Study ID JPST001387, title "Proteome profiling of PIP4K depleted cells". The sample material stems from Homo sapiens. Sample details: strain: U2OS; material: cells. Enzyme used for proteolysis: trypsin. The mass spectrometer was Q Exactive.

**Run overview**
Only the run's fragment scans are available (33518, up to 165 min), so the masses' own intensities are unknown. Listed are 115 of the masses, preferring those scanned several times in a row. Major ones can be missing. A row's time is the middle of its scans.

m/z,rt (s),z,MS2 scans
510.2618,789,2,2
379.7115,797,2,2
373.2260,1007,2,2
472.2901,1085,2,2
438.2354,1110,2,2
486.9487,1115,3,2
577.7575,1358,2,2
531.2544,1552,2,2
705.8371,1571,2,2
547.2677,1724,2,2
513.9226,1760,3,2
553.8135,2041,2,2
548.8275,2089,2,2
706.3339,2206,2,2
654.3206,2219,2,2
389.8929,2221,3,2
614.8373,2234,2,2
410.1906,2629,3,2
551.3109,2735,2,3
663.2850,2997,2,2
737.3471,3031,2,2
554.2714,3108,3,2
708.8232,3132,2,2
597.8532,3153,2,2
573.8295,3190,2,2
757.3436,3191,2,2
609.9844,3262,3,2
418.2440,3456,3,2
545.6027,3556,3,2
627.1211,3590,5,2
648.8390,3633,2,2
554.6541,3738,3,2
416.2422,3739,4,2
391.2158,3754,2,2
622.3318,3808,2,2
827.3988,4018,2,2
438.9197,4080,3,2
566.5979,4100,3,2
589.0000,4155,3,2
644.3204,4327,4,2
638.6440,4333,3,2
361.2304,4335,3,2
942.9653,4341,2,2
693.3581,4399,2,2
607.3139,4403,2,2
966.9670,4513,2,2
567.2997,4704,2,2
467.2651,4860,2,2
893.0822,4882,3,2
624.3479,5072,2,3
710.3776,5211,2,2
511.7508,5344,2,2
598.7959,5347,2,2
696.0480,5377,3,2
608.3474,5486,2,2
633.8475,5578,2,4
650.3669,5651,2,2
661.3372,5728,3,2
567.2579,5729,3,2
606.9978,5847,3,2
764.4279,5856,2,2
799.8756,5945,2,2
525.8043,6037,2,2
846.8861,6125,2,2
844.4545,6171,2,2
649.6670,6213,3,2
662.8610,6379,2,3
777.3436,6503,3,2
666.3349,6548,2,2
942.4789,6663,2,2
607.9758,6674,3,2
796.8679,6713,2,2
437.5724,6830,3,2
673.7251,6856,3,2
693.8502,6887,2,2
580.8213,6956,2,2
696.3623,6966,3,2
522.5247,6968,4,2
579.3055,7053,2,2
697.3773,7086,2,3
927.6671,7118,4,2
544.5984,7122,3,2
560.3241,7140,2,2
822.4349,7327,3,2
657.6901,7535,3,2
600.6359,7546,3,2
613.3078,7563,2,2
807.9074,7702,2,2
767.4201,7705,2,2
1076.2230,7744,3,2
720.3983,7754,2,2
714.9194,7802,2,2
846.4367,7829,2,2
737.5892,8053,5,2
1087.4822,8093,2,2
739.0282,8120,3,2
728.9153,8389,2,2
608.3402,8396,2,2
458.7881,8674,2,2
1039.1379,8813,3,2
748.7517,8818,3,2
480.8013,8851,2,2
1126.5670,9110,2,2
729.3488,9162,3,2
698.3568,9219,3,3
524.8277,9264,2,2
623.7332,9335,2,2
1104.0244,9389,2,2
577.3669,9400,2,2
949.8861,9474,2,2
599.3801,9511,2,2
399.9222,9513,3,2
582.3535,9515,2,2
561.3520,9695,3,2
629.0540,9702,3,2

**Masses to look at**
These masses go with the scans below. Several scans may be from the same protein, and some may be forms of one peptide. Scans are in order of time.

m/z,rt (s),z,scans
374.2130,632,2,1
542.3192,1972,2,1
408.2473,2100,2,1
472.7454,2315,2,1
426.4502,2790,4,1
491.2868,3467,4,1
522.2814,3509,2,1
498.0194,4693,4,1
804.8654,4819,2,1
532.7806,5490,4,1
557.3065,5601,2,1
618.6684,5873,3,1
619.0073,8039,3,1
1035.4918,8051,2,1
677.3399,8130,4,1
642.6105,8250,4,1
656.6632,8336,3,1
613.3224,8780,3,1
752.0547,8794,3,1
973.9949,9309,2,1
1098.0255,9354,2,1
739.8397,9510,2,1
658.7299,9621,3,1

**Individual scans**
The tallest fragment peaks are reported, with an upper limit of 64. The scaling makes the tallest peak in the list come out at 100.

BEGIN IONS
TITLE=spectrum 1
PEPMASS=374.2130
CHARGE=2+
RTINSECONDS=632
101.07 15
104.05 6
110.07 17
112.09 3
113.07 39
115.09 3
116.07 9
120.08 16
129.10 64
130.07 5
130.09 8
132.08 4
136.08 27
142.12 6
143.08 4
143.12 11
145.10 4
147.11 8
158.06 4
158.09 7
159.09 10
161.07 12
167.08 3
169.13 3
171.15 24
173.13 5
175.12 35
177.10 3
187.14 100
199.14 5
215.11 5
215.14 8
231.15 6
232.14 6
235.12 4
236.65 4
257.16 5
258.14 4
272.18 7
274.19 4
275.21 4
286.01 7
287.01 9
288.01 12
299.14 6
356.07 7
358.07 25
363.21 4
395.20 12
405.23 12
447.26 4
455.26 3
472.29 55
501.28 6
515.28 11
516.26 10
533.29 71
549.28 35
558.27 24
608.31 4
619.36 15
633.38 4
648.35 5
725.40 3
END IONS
Assignment: VVSMVGR
ID confidence: 90%
Ions assigned: 104.05 Imm-M | 112.09 Imm-R-NH3 | 158.09 y1-NH3+ | 171.15 a2+ | 175.12 y1+ | 199.14 b2+ | 215.11 y2-NH3+ | 232.14 y2+ | 549.28 y5+ | 648.35 y6+

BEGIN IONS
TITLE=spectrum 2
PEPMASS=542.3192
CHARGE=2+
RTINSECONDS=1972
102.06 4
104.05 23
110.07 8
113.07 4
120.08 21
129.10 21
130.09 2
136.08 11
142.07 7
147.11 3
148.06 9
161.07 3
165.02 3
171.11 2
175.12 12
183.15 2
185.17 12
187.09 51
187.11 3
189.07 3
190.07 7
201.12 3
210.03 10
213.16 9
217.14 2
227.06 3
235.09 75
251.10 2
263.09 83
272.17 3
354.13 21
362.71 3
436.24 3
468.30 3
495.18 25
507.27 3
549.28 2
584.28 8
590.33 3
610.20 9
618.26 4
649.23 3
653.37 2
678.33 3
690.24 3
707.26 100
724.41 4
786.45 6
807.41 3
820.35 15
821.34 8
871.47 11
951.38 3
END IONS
Assignment: no peptide assigned

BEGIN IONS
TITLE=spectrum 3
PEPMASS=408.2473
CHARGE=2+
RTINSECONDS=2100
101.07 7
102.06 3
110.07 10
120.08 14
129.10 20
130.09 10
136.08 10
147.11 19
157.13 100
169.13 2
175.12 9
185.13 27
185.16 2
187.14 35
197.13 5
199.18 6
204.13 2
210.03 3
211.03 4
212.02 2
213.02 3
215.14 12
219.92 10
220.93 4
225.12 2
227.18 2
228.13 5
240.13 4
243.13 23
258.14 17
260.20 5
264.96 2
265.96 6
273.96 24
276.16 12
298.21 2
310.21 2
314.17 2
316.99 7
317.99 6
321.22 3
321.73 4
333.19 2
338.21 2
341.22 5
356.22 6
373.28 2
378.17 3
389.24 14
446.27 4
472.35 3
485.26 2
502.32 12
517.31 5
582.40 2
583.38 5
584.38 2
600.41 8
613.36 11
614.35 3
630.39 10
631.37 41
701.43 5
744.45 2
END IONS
Assignment: AIELLEK
ID confidence: 95%
Ions assigned: 102.06 Imm-E | 129.10 y1-H2O+ | 130.09 y1-NH3+ | 147.11 y1+ | 157.13 a2+ | 185.13 b2+ | 199.18 internal LL-CO | 215.14 internal IE-CO | 225.12 internal IE-H2O | 227.18 internal LL | 243.13 internal IE | 258.14 y2-H2O+ | 276.16 y2+ | 314.17 b3+ | 338.21 internal IEL-H2O | 356.22 internal IEL | 389.24 y3+ | 485.26 internal ELLE | 502.32 y4+ | 613.36 y5-H2O+ | 631.37 y5+ | 744.45 y6+

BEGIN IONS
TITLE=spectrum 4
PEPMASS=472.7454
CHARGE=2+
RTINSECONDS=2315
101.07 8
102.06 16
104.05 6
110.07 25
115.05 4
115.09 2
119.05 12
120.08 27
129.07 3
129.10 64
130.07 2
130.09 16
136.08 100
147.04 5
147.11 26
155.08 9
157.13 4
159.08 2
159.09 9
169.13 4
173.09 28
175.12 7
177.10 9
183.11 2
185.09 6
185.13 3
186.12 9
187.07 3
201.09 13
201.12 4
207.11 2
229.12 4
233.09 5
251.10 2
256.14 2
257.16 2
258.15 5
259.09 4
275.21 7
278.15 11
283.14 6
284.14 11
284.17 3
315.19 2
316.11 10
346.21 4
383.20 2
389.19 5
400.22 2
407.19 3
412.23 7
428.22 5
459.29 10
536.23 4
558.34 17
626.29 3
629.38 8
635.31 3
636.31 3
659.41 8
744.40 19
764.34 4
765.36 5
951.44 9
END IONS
Assignment: AEDAPWKK
ID confidence: 98%
Ions assigned: 102.06 Imm-E | 129.10 y1-H2O+ | 130.09 y1-NH3+ | 147.11 y1+ | 159.09 Imm-W | 173.09 a2+ | 201.09 b2+ | 275.21 y2+ | 315.19 y5++ | 316.11 b3+ | 428.22 y7-H2O++ | 558.34 y4+ | 629.38 y5+ | 744.40 y6+

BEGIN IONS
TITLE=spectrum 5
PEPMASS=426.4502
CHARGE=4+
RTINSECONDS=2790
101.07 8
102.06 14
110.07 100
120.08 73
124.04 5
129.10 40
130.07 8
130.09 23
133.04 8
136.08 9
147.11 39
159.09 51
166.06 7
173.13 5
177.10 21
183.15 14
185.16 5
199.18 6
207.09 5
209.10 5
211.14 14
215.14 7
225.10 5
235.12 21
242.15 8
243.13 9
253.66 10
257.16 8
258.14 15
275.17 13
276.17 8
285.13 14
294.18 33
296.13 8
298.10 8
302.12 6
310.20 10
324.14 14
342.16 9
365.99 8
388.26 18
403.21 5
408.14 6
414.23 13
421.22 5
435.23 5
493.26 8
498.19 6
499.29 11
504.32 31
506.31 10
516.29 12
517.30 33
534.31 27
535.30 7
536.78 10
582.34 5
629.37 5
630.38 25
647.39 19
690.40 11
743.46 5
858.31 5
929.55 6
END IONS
Assignment: GFHC[Carbamidomethyl]ESSAHWPIFK
ID confidence: 99%
Ions assigned: 102.06 Imm-E | 110.07 Imm-H | 120.08 Imm-F | 129.10 y1-H2O+ | 130.09 y1-NH3+ | 133.04 Imm-C(cam) | 147.11 y1+ | 159.09 Imm-W | 177.10 a2+ | 183.15 internal PI-CO | 209.10 internal AH | 211.14 internal PI | 276.17 y2-H2O+ | 285.13 internal FH | 294.18 y2+ | 298.10 internal HC[Carbamidomethyl] | 324.14 b3-H2O+ | 342.16 b3+ | 414.23 y6++ | 493.26 y8++ | 498.19 b9-H2O++ | 504.32 y4+ | 536.78 y9++ | 690.40 y5+

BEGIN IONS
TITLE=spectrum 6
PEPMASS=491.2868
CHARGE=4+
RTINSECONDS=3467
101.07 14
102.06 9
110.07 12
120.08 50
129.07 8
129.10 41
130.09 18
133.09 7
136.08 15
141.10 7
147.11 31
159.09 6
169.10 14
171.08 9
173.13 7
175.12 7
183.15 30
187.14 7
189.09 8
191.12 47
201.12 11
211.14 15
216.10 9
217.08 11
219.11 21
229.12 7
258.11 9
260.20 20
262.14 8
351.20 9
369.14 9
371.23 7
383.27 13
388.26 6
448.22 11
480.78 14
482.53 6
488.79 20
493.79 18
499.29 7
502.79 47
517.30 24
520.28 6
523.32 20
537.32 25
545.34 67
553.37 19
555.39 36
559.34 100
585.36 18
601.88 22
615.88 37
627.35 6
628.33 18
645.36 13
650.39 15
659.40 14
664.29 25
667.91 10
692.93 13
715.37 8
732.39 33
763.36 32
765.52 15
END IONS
Assignment: LWRPRPPTLLSQEQIK
ID confidence: 99%
Ions assigned: 101.07 Imm-Q | 102.06 Imm-E | 129.10 y1-H2O+ | 130.09 y1-NH3+ | 147.11 y1+ | 159.09 Imm-W | 260.20 y2+ | 371.23 y3-NH3+ | 388.26 y3+ | 493.79 b8-H2O++ | 499.29 y4-H2O+ | 502.79 b8++ | 517.30 y4+ | 559.34 b9++ | 615.88 b10++ | 628.33 y5-NH3+ | 645.36 y5+ | 650.39 b11-H2O++ | 659.40 b11++ | 732.39 y6+

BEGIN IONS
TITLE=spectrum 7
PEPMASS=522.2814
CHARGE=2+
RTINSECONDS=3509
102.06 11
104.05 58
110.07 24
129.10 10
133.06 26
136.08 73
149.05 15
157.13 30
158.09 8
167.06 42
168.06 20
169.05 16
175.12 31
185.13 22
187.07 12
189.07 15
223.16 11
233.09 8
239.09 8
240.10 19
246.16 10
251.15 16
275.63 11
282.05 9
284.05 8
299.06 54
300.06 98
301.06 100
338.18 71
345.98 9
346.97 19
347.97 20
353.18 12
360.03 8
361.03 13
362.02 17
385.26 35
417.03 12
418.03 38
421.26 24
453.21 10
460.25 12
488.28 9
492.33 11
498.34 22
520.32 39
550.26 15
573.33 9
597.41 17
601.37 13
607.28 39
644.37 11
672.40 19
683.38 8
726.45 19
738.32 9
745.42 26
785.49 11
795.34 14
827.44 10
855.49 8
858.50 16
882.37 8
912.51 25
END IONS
Assignment: MGEEVIPLR
ID confidence: 99%
Ions assigned: 102.06 Imm-E | 104.05 Imm-M | 158.09 y1-NH3+ | 175.12 y1+ | 189.07 b2+ | 385.26 y3+ | 498.34 y4+ | 597.41 y5+ | 726.45 y6+ | 855.49 y7+ | 912.51 y8+
Probable second peptide in the scan: HIGLVYSGMGPDYR [z=3] - 251.15 b2+ | 338.18 y2+ | 421.26 b4+ | 453.21 y3+ | 520.32 b5+ | 550.26 y4+ | 607.28 y5+ | 738.32 y6+ | 795.34 y7+ | 827.44 b8+

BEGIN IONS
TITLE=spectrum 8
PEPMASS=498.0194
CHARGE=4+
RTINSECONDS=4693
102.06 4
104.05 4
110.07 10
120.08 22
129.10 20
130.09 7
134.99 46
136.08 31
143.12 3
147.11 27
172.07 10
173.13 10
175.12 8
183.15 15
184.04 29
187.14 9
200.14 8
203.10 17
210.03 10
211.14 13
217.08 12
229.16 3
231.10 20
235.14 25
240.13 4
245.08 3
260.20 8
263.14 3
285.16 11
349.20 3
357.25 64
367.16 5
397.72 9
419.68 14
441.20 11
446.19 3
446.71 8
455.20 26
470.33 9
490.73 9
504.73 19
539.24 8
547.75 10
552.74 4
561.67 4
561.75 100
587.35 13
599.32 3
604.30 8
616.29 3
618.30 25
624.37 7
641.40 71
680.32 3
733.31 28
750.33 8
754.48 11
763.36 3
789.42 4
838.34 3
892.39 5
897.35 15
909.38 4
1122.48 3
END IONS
Assignment: TEEFHGHAVNLLGNLPLK
ID confidence: 99%
Ions assigned: 102.06 Imm-E | 110.07 Imm-H | 120.08 Imm-F | 129.10 y1-H2O+ | 130.09 y1-NH3+ | 147.11 y1+ | 172.07 internal GN | 183.15 internal LP-CO | 203.10 a2+ | 211.14 internal LP | 231.10 b2+ | 260.20 y2+ | 285.16 internal AVN | 357.25 y3+ | 419.68 b7++ | 446.19 b8-H2O++ | 455.20 b8++ | 470.33 y4+ | 504.73 b9++ | 552.74 b10-H2O++ | 561.75 b10++ | 618.30 b11++ | 624.37 y6-NH3+ | 641.40 y6+ | 754.48 y7+ | 909.38 b8+

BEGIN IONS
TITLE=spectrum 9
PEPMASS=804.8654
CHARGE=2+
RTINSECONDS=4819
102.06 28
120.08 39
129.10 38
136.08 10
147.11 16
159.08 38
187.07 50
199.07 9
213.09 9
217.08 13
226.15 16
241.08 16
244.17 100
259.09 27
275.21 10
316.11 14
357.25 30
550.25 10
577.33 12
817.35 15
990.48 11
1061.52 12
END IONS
Assignment: DAEEEESELGYIPK
ID confidence: 90%
Ions assigned: 102.06 Imm-E | 129.10 y1-H2O+ | 136.08 Imm-Y | 147.11 y1+ | 159.08 a2+ | 187.07 b2+ | 199.07 internal ES-H2O | 217.08 internal ES | 226.15 y2-H2O+ | 241.08 internal EE-H2O | 244.17 y2+ | 259.09 internal EE | 316.11 b3+ | 357.25 y3+ | 577.33 y5+

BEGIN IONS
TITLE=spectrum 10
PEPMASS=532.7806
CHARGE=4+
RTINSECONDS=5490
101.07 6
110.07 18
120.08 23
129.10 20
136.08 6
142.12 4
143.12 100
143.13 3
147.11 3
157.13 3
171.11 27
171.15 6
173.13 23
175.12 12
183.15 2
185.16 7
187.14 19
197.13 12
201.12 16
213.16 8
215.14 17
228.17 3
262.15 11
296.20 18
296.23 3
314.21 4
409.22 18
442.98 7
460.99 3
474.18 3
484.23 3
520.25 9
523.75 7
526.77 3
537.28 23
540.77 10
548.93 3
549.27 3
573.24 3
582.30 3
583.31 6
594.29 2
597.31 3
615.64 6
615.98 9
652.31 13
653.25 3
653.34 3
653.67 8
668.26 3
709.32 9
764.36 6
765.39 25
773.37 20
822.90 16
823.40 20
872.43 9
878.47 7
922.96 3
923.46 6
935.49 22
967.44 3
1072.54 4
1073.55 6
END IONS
Assignment: AVLTVVKDDDHGILDQFSR
ID confidence: 99%
Ions assigned: 101.07 Imm-Q | 110.07 Imm-H | 120.08 Imm-F | 143.12 a2+ | 171.11 b2+ | 173.13 internal TV-CO | 175.12 y1+ | 185.16 internal VL-CO | 187.14 internal LT-CO | 197.13 internal LT-H2O | 201.12 internal TV | 213.16 internal VL | 215.14 internal LT | 228.17 internal VK | 262.15 y2+ | 296.20 internal VLT-H2O | 314.21 internal VLT | 409.22 y3+ | 474.18 internal KDDD | 520.25 y4-NH3+ | 537.28 y4+ | 548.93 y14+++ | 549.27 y14+++ isotope | 594.29 y10++ | 597.31 b11++ | 615.64 y16+++ | 615.98 y16+++ isotope | 652.31 y5+ | 653.34 y17+++ | 709.32 y12++ | 764.36 y13-H2O++ | 765.39 y6+ | 773.37 y13++ | 822.90 y14++ | 823.40 y14++ isotope | 872.43 y15++ | 878.47 y7+ | 922.96 y16++ | 923.46 y16++ isotope | 935.49 y8+ | 1072.54 y9+

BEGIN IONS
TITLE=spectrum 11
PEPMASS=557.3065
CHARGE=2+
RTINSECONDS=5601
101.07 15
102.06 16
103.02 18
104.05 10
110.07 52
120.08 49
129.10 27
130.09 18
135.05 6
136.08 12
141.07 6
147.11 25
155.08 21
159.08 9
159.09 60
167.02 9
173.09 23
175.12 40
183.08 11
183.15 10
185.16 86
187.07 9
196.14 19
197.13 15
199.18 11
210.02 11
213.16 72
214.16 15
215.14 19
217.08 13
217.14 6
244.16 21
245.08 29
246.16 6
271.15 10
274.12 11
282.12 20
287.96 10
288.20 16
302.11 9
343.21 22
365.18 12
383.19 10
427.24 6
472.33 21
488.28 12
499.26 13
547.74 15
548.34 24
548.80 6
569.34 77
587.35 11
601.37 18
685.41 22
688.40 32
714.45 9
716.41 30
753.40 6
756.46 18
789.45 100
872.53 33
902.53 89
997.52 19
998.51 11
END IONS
Assignment: DELAHFLLR
ID confidence: 65%
Also possible: another sequence or form, probability 35%
Ions assigned: 102.06 Imm-E | 110.07 Imm-H | 120.08 Imm-F | 175.12 y1+ | 217.08 a2+ | 245.08 b2+ | 288.20 y2+ | 343.21 y5++ | 685.41 y5+ | 756.46 y6+

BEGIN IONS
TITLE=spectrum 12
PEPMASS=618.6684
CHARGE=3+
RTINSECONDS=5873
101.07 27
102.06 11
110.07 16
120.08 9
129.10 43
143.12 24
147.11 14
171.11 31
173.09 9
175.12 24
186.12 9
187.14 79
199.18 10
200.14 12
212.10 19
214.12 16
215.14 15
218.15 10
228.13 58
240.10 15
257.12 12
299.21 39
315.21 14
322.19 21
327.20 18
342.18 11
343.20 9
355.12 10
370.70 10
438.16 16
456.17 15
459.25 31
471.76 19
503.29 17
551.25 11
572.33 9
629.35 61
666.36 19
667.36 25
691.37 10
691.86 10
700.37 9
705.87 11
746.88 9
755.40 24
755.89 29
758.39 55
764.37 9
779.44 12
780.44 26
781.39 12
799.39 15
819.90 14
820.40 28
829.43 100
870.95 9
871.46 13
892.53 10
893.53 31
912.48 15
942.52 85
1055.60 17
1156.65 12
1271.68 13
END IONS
Assignment: IGGVQQDTILAEGLHFR
ID confidence: 99%
Ions assigned: 101.07 Imm-Q | 102.06 Imm-E | 110.07 Imm-H | 120.08 Imm-F | 143.12 a2+ | 171.11 b2+ | 175.12 y1+ | 187.14 internal TI-CO | 200.14 a3+ | 214.12 internal GGV | 215.14 internal TI | 228.13 b3+ | 257.12 internal QQ | 299.21 a4+ | 322.19 y2+ | 327.20 b4+ | 342.18 internal GGVQ | 370.70 y6-H2O++ | 459.25 y3+ | 471.76 y8++ | 572.33 y4+ | 629.35 y5+ | 691.37 y12-H2O++ | 691.86 y12-H2O++ isotope | 700.37 y12++ | 755.40 y13-H2O++ | 755.89 y13-NH3++ | 758.39 y6+ | 799.39 b8+ | 829.43 y7+ | 870.95 y16++ | 871.46 y16++ isotope | 912.48 b9+ | 942.52 y8+ | 1055.60 y9+ | 1156.65 y10+ | 1271.68 y11+

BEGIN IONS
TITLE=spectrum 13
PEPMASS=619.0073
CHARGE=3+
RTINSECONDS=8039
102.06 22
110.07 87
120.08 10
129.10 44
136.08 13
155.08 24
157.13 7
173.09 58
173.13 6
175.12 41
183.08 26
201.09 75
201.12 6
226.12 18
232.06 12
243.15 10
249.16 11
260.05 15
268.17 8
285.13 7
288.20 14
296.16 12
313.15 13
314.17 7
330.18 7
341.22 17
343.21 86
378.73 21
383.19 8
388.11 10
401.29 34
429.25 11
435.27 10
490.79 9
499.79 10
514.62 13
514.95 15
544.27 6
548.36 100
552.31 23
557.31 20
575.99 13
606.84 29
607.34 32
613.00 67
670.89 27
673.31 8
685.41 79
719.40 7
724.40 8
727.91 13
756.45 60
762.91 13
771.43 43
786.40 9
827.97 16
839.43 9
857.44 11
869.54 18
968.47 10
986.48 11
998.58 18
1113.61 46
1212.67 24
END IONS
Assignment: EALSNKVDELAHFLLR
ID confidence: 99%
Ions assigned: 102.06 a1+ | 110.07 Imm-H | 120.08 Imm-F | 173.09 a2+ | 173.13 internal LS-CO | 175.12 y1+ | 183.08 b2-H2O+ | 201.09 b2+ | 201.12 internal LS | 243.15 internal NK | 285.13 internal HF | 288.20 y2+ | 296.16 b3-H2O+ | 314.17 b3+ | 330.18 internal SNK | 343.21 y5++ | 378.73 y6++ | 383.19 b4-H2O+ | 401.29 y3+ | 429.25 internal SNKV | 435.27 y7++ | 490.79 y8-H2O++ | 499.79 y8++ | 514.62 y13+++ | 514.95 y13+++ isotope | 548.36 y4+ | 552.31 y14+++ | 557.31 y9++ | 575.99 y15+++ | 606.84 y10++ | 607.34 y10++ isotope | 613.00 p-H2O+++ | 670.89 y11++ | 685.41 y5+ | 719.40 y12-NH3++ | 724.40 b7-H2O+ | 727.91 y12++ | 756.45 y6+ | 762.91 y13-NH3++ | 771.43 y13++ | 827.97 y14++ | 839.43 b8-H2O+ | 857.44 b8+ | 869.54 y7+ | 968.47 b9-H2O+ | 986.48 b9+ | 998.58 y8+ | 1113.61 y9+ | 1212.67 y10+

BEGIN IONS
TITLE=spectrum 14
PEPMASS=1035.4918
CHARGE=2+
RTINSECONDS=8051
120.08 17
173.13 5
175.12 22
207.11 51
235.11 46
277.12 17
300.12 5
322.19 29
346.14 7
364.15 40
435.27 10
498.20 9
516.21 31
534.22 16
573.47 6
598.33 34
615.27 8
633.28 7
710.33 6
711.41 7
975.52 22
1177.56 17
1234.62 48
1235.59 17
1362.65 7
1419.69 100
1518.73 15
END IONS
Assignment: SFESTVGQGSDTYIYIFR
ID confidence: 99%
Ions assigned: 120.08 Imm-F | 175.12 y1+ | 207.11 a2+ | 235.11 b2+ | 277.12 internal FE | 322.19 y2+ | 346.14 b3-H2O+ | 364.15 b3+ | 435.27 y3+ | 534.22 b5-H2O+ | 598.33 y4+ | 633.28 b6-H2O+ | 711.41 y5+ | 975.52 y7+ | 1234.62 y10+ | 1362.65 y11+ | 1419.69 y12+ | 1518.73 y13+

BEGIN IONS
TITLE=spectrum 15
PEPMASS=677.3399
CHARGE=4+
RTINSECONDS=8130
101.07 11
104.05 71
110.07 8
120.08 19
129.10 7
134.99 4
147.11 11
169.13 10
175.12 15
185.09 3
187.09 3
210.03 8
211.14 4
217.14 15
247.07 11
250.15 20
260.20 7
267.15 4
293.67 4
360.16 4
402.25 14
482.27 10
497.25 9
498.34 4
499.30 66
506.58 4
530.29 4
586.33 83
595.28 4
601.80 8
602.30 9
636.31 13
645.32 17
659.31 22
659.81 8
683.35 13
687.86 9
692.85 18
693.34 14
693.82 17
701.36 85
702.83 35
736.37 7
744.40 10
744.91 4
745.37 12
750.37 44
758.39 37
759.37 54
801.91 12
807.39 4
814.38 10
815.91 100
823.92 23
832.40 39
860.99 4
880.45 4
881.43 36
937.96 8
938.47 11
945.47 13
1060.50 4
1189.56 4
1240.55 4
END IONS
Assignment: DPGEARPDITHQSLLMLMDSPLNR
ID confidence: 99%
Ions assigned: 101.07 Imm-Q | 104.05 Imm-M | 110.07 Imm-H | 175.12 y1+ | 185.09 a2+ | 211.14 internal PL | 247.07 internal MD | 250.15 y4++ | 293.67 y5++ | 360.16 internal LMD | 402.25 y3+ | 482.27 y4-NH3+ | 499.30 y4+ | 506.58 b14+++ | 586.33 y5+ | 595.28 b11++ | 659.31 b12++ | 683.35 y6-H2O+ | 693.82 b13-H2O++ | 701.36 y6+ | 702.83 b13++ | 750.37 b14-H2O++ | 759.37 b14++ | 807.39 b15-NH3++ | 814.38 y7-H2O+ | 815.91 b15++ | 832.40 y7+ | 881.43 b16++ | 945.47 y8+ | 1189.56 b11+

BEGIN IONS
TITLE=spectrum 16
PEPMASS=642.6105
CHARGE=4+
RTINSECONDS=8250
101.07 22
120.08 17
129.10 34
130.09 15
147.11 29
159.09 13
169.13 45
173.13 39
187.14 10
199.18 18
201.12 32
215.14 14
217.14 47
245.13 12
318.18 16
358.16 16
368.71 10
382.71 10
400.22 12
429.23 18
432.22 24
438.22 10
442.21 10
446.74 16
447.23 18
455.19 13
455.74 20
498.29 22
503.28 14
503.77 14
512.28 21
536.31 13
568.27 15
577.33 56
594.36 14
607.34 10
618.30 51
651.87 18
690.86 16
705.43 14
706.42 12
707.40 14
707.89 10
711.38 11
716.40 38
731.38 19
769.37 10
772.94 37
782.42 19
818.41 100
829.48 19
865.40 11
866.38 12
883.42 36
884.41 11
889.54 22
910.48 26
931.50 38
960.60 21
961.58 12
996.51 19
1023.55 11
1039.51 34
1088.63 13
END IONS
Assignment: EKRPEAAQLLEDVQAALKPFSVK
ID confidence: 99%
Ions assigned: 101.07 Imm-Q | 120.08 Imm-F | 129.10 y1-H2O+ | 130.09 y1-NH3+ | 147.11 y1+ | 358.16 internal LED | 382.71 b7-H2O++ | 446.74 b8-H2O++ | 447.23 b8-NH3++ | 455.74 b8++ | 503.28 b9-H2O++ | 503.77 b9-NH3++ | 512.28 b9++ | 536.31 y10-NH3++ | 577.33 y5+ | 594.36 y11++ | 651.87 y12++ | 690.86 b12++ | 705.43 y6+ | 707.40 y13-H2O++ | 707.89 y13-NH3++ | 711.38 b6+ | 716.40 y13++ | 731.38 b13-H2O++ | 772.94 y14++ | 782.42 b7+ | 829.48 y15++ | 889.54 y8+ | 910.48 b8+ | 960.60 y9+ | 1023.55 b9+ | 1088.63 y10+
Probable second peptide in the scan: VTIDPENNLISIWNNGK [z=3] - 201.12 b2+ | 318.18 y3+ | 429.23 b4+ | 432.22 y4+ | 618.30 y5+ | 769.37 b7+ | 883.42 b8+ | 931.50 y8+ | 996.51 b9+

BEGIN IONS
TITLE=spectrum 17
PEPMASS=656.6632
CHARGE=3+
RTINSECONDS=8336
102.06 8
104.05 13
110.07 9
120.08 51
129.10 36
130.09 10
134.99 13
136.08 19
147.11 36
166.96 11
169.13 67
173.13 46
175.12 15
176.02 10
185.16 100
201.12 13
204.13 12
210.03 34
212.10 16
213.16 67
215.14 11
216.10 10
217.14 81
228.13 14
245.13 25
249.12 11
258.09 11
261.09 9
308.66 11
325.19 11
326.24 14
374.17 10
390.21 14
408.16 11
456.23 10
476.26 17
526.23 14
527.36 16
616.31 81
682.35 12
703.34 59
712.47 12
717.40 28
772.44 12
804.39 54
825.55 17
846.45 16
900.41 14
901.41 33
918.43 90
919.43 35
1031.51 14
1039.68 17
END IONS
Assignment: IMEFTTTLLNTSPEGWK
ID confidence: 99%
Ions assigned: 102.06 Imm-E | 104.05 Imm-M | 120.08 Imm-F | 129.10 y1-H2O+ | 130.09 y1-NH3+ | 147.11 y1+ | 215.14 internal TL | 216.10 internal NT | 217.14 a2+ | 228.13 internal LN | 245.13 b2+ | 249.12 internal FT | 261.09 internal ME | 308.66 y5++ | 374.17 b3+ | 390.21 y3+ | 408.16 internal MEF | 616.31 y5+ | 703.34 y6+ | 804.39 y7+ | 900.41 y8-H2O+ | 901.41 y8-NH3+ | 918.43 y8+ | 919.43 y16-NH3++ | 1031.51 y9+
Probable second peptide in the scan: VLLVGADNFTLLGKPLLGK [z=3] - 204.13 y2+ | 213.16 b2+ | 326.24 b3+ | 527.36 y5+ | 712.47 y7+ | 1039.68 y10+

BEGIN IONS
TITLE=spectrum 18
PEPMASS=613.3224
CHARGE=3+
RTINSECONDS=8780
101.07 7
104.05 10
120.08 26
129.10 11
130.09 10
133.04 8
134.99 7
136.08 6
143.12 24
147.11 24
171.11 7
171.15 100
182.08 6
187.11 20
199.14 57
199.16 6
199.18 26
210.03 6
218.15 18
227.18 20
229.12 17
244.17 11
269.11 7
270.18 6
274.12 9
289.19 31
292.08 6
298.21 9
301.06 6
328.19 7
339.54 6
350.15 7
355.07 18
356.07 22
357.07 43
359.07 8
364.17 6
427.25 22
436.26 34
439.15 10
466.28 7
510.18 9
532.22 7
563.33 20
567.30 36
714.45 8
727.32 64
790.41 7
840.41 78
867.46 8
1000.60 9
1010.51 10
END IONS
Assignment: VVLDVGSGTGILC[Carbamidomethyl]MFAAK
ID confidence: 99%
Ions assigned: 104.05 Imm-M | 120.08 Imm-F | 129.10 y1-H2O+ | 130.09 y1-NH3+ | 133.04 Imm-C(cam) | 143.12 internal GI-CO | 147.11 y1+ | 171.11 internal GI | 171.15 a2+ | 199.14 b2+ | 199.18 internal IL-CO | 218.15 y2+ | 227.18 internal IL | 229.12 internal LD | 274.12 internal LC[Carbamidomethyl] | 289.19 y3+ | 292.08 internal C[Carbamidomethyl]M | 328.19 internal VLD | 350.15 internal MFA | 364.17 y6++ | 427.25 b4+ | 436.26 y4+ | 439.15 internal C[Carbamidomethyl]MF | 567.30 y5+ | 727.32 y6+ | 840.41 y7+ | 867.46 b10-H2O+ | 1010.51 y9+

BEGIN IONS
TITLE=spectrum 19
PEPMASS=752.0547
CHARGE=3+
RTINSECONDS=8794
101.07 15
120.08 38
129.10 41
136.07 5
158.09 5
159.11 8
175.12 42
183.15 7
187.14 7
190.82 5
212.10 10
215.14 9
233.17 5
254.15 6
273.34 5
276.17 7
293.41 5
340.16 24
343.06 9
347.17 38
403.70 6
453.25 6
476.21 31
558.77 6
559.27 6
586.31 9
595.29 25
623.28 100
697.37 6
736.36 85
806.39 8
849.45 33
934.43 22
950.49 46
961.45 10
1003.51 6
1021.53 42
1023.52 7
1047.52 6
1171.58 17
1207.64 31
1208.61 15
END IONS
Assignment: FKGFDPNQLSVATLLFEGDR
ID confidence: 99%
Ions assigned: 101.07 Imm-Q | 120.08 Imm-F | 158.09 y1-NH3+ | 175.12 y1+ | 187.14 internal TL-CO | 212.10 internal PN | 215.14 internal TL | 276.17 b2+ | 340.16 internal PNQ | 347.17 y3+ | 403.70 b7++ | 453.25 internal PNQL | 476.21 y4+ | 558.77 b10-H2O++ | 559.27 b10-NH3++ | 595.29 b5+ | 623.28 y5+ | 736.36 y6+ | 806.39 b7+ | 849.45 y7+ | 934.43 b8+ | 950.49 y8+ | 1003.51 y9-H2O+ | 1021.53 y9+ | 1047.52 b9+ | 1207.64 y11+

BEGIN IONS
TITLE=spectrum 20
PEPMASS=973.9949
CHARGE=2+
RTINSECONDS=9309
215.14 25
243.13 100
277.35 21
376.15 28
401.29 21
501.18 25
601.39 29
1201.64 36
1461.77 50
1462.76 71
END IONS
Assignment: LEENPYDLDAWSILIR
ID confidence: 90%
Ions assigned: 215.14 a2+ | 243.13 b2+ | 376.15 internal PYD | 401.29 y3+ | 601.39 y5+ | 1201.64 y10+ | 1461.77 y12+ | 1462.76 y12+ isotope

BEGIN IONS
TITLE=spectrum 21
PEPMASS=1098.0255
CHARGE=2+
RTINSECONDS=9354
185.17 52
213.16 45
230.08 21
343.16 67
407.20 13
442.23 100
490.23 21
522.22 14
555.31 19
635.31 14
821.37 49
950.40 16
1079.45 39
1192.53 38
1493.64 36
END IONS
Assignment: VINDLFSDVLEEGELDMEK
ID confidence: 99%
Ions assigned: 185.17 a2+ | 213.16 b2+ | 230.08 internal ND | 343.16 internal IND | 407.20 y3+ | 442.23 b4+ | 490.23 internal NDLF | 522.22 y4+ | 555.31 b5+ | 635.31 y5+ | 821.37 y7+ | 950.40 y8+ | 1079.45 y9+ | 1192.53 y10+

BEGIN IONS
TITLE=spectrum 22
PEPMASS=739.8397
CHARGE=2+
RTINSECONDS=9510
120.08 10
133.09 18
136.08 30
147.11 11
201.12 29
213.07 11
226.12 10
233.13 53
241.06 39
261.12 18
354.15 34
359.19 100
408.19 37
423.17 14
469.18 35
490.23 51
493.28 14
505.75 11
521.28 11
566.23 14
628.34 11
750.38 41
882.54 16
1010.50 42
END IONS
Assignment: C[Pyro-carbamidomethyl]PLDPYFIMPDK
ID confidence: 75%
Also possible: another sequence or form, probability 25%
Ions assigned: 120.08 Imm-F | 136.08 Imm-Y | 147.11 y1+ | 213.07 a2+ | 233.13 internal PY-CO | 241.06 b2+ | 261.12 internal PY | 354.15 b3+ | 359.19 y3+ | 408.19 internal PYF | 469.18 b4+ | 490.23 y4+ | 505.75 y8++ | 521.28 internal PYFI | 566.23 b5+ | 750.38 y6+ | 1010.50 y8+

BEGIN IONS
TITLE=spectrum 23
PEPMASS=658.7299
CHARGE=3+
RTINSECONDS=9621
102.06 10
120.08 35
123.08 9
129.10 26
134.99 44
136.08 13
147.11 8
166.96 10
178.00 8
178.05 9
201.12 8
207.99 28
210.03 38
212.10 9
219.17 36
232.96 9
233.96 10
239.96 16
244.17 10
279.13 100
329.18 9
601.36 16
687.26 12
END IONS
Assignment: unassigned

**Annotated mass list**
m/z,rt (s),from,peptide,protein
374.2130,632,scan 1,VVSMVGR,POLD1
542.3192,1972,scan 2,unknown,-
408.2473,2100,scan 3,AIELLEK,LIN7C (or a close relative)
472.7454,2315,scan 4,AEDAPWKK,FLNA (or a close relative)
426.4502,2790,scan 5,GFHC[Carbamidomethyl]ESSAHWPIFK,EIF3B
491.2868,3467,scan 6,LWRPRPPTLLSQEQIK,EIF3B
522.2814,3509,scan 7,MGEEVIPLR,LARP7
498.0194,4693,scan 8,TEEFHGHAVNLLGNLPLK,RIC8A
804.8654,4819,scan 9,DAEEEESELGYIPK,YLPM1
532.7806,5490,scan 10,AVLTVVKDDDHGILDQFSR,PALM2AKAP2
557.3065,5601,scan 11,DELAHFLLR (uncertain),"MAGEA4, if the peptide is right"
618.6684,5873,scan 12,IGGVQQDTILAEGLHFR,PHB2
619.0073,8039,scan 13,EALSNKVDELAHFLLR,MAGEA4
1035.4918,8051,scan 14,SFESTVGQGSDTYIYIFR,M6PR
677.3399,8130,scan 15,DPGEARPDITHQSLLMLMDSPLNR,EMG1
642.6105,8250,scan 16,EKRPEAAQLLEDVQAALKPFSVK,CARS1
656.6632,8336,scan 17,IMEFTTTLLNTSPEGWK,PRKDC
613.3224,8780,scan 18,VVLDVGSGTGILC[Carbamidomethyl]MFAAK,PRMT1
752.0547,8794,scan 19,FKGFDPNQLSVATLLFEGDR,AGPS
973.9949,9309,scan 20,LEENPYDLDAWSILIR,CSTF3
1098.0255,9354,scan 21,VINDLFSDVLEEGELDMEK,ANLN
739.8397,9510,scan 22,C[Pyro-carbamidomethyl]PLDPYFIMPDK (uncertain),"MCM5, if the peptide is right"
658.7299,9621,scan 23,unknown,-

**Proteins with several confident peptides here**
- Scans 5 and 6: 2 peptides of Eukaryotic translation initiation factor 3 subunit B (EIF3B, P55884). These scans cover residues 417-430 and 703-718 of its 814 residues.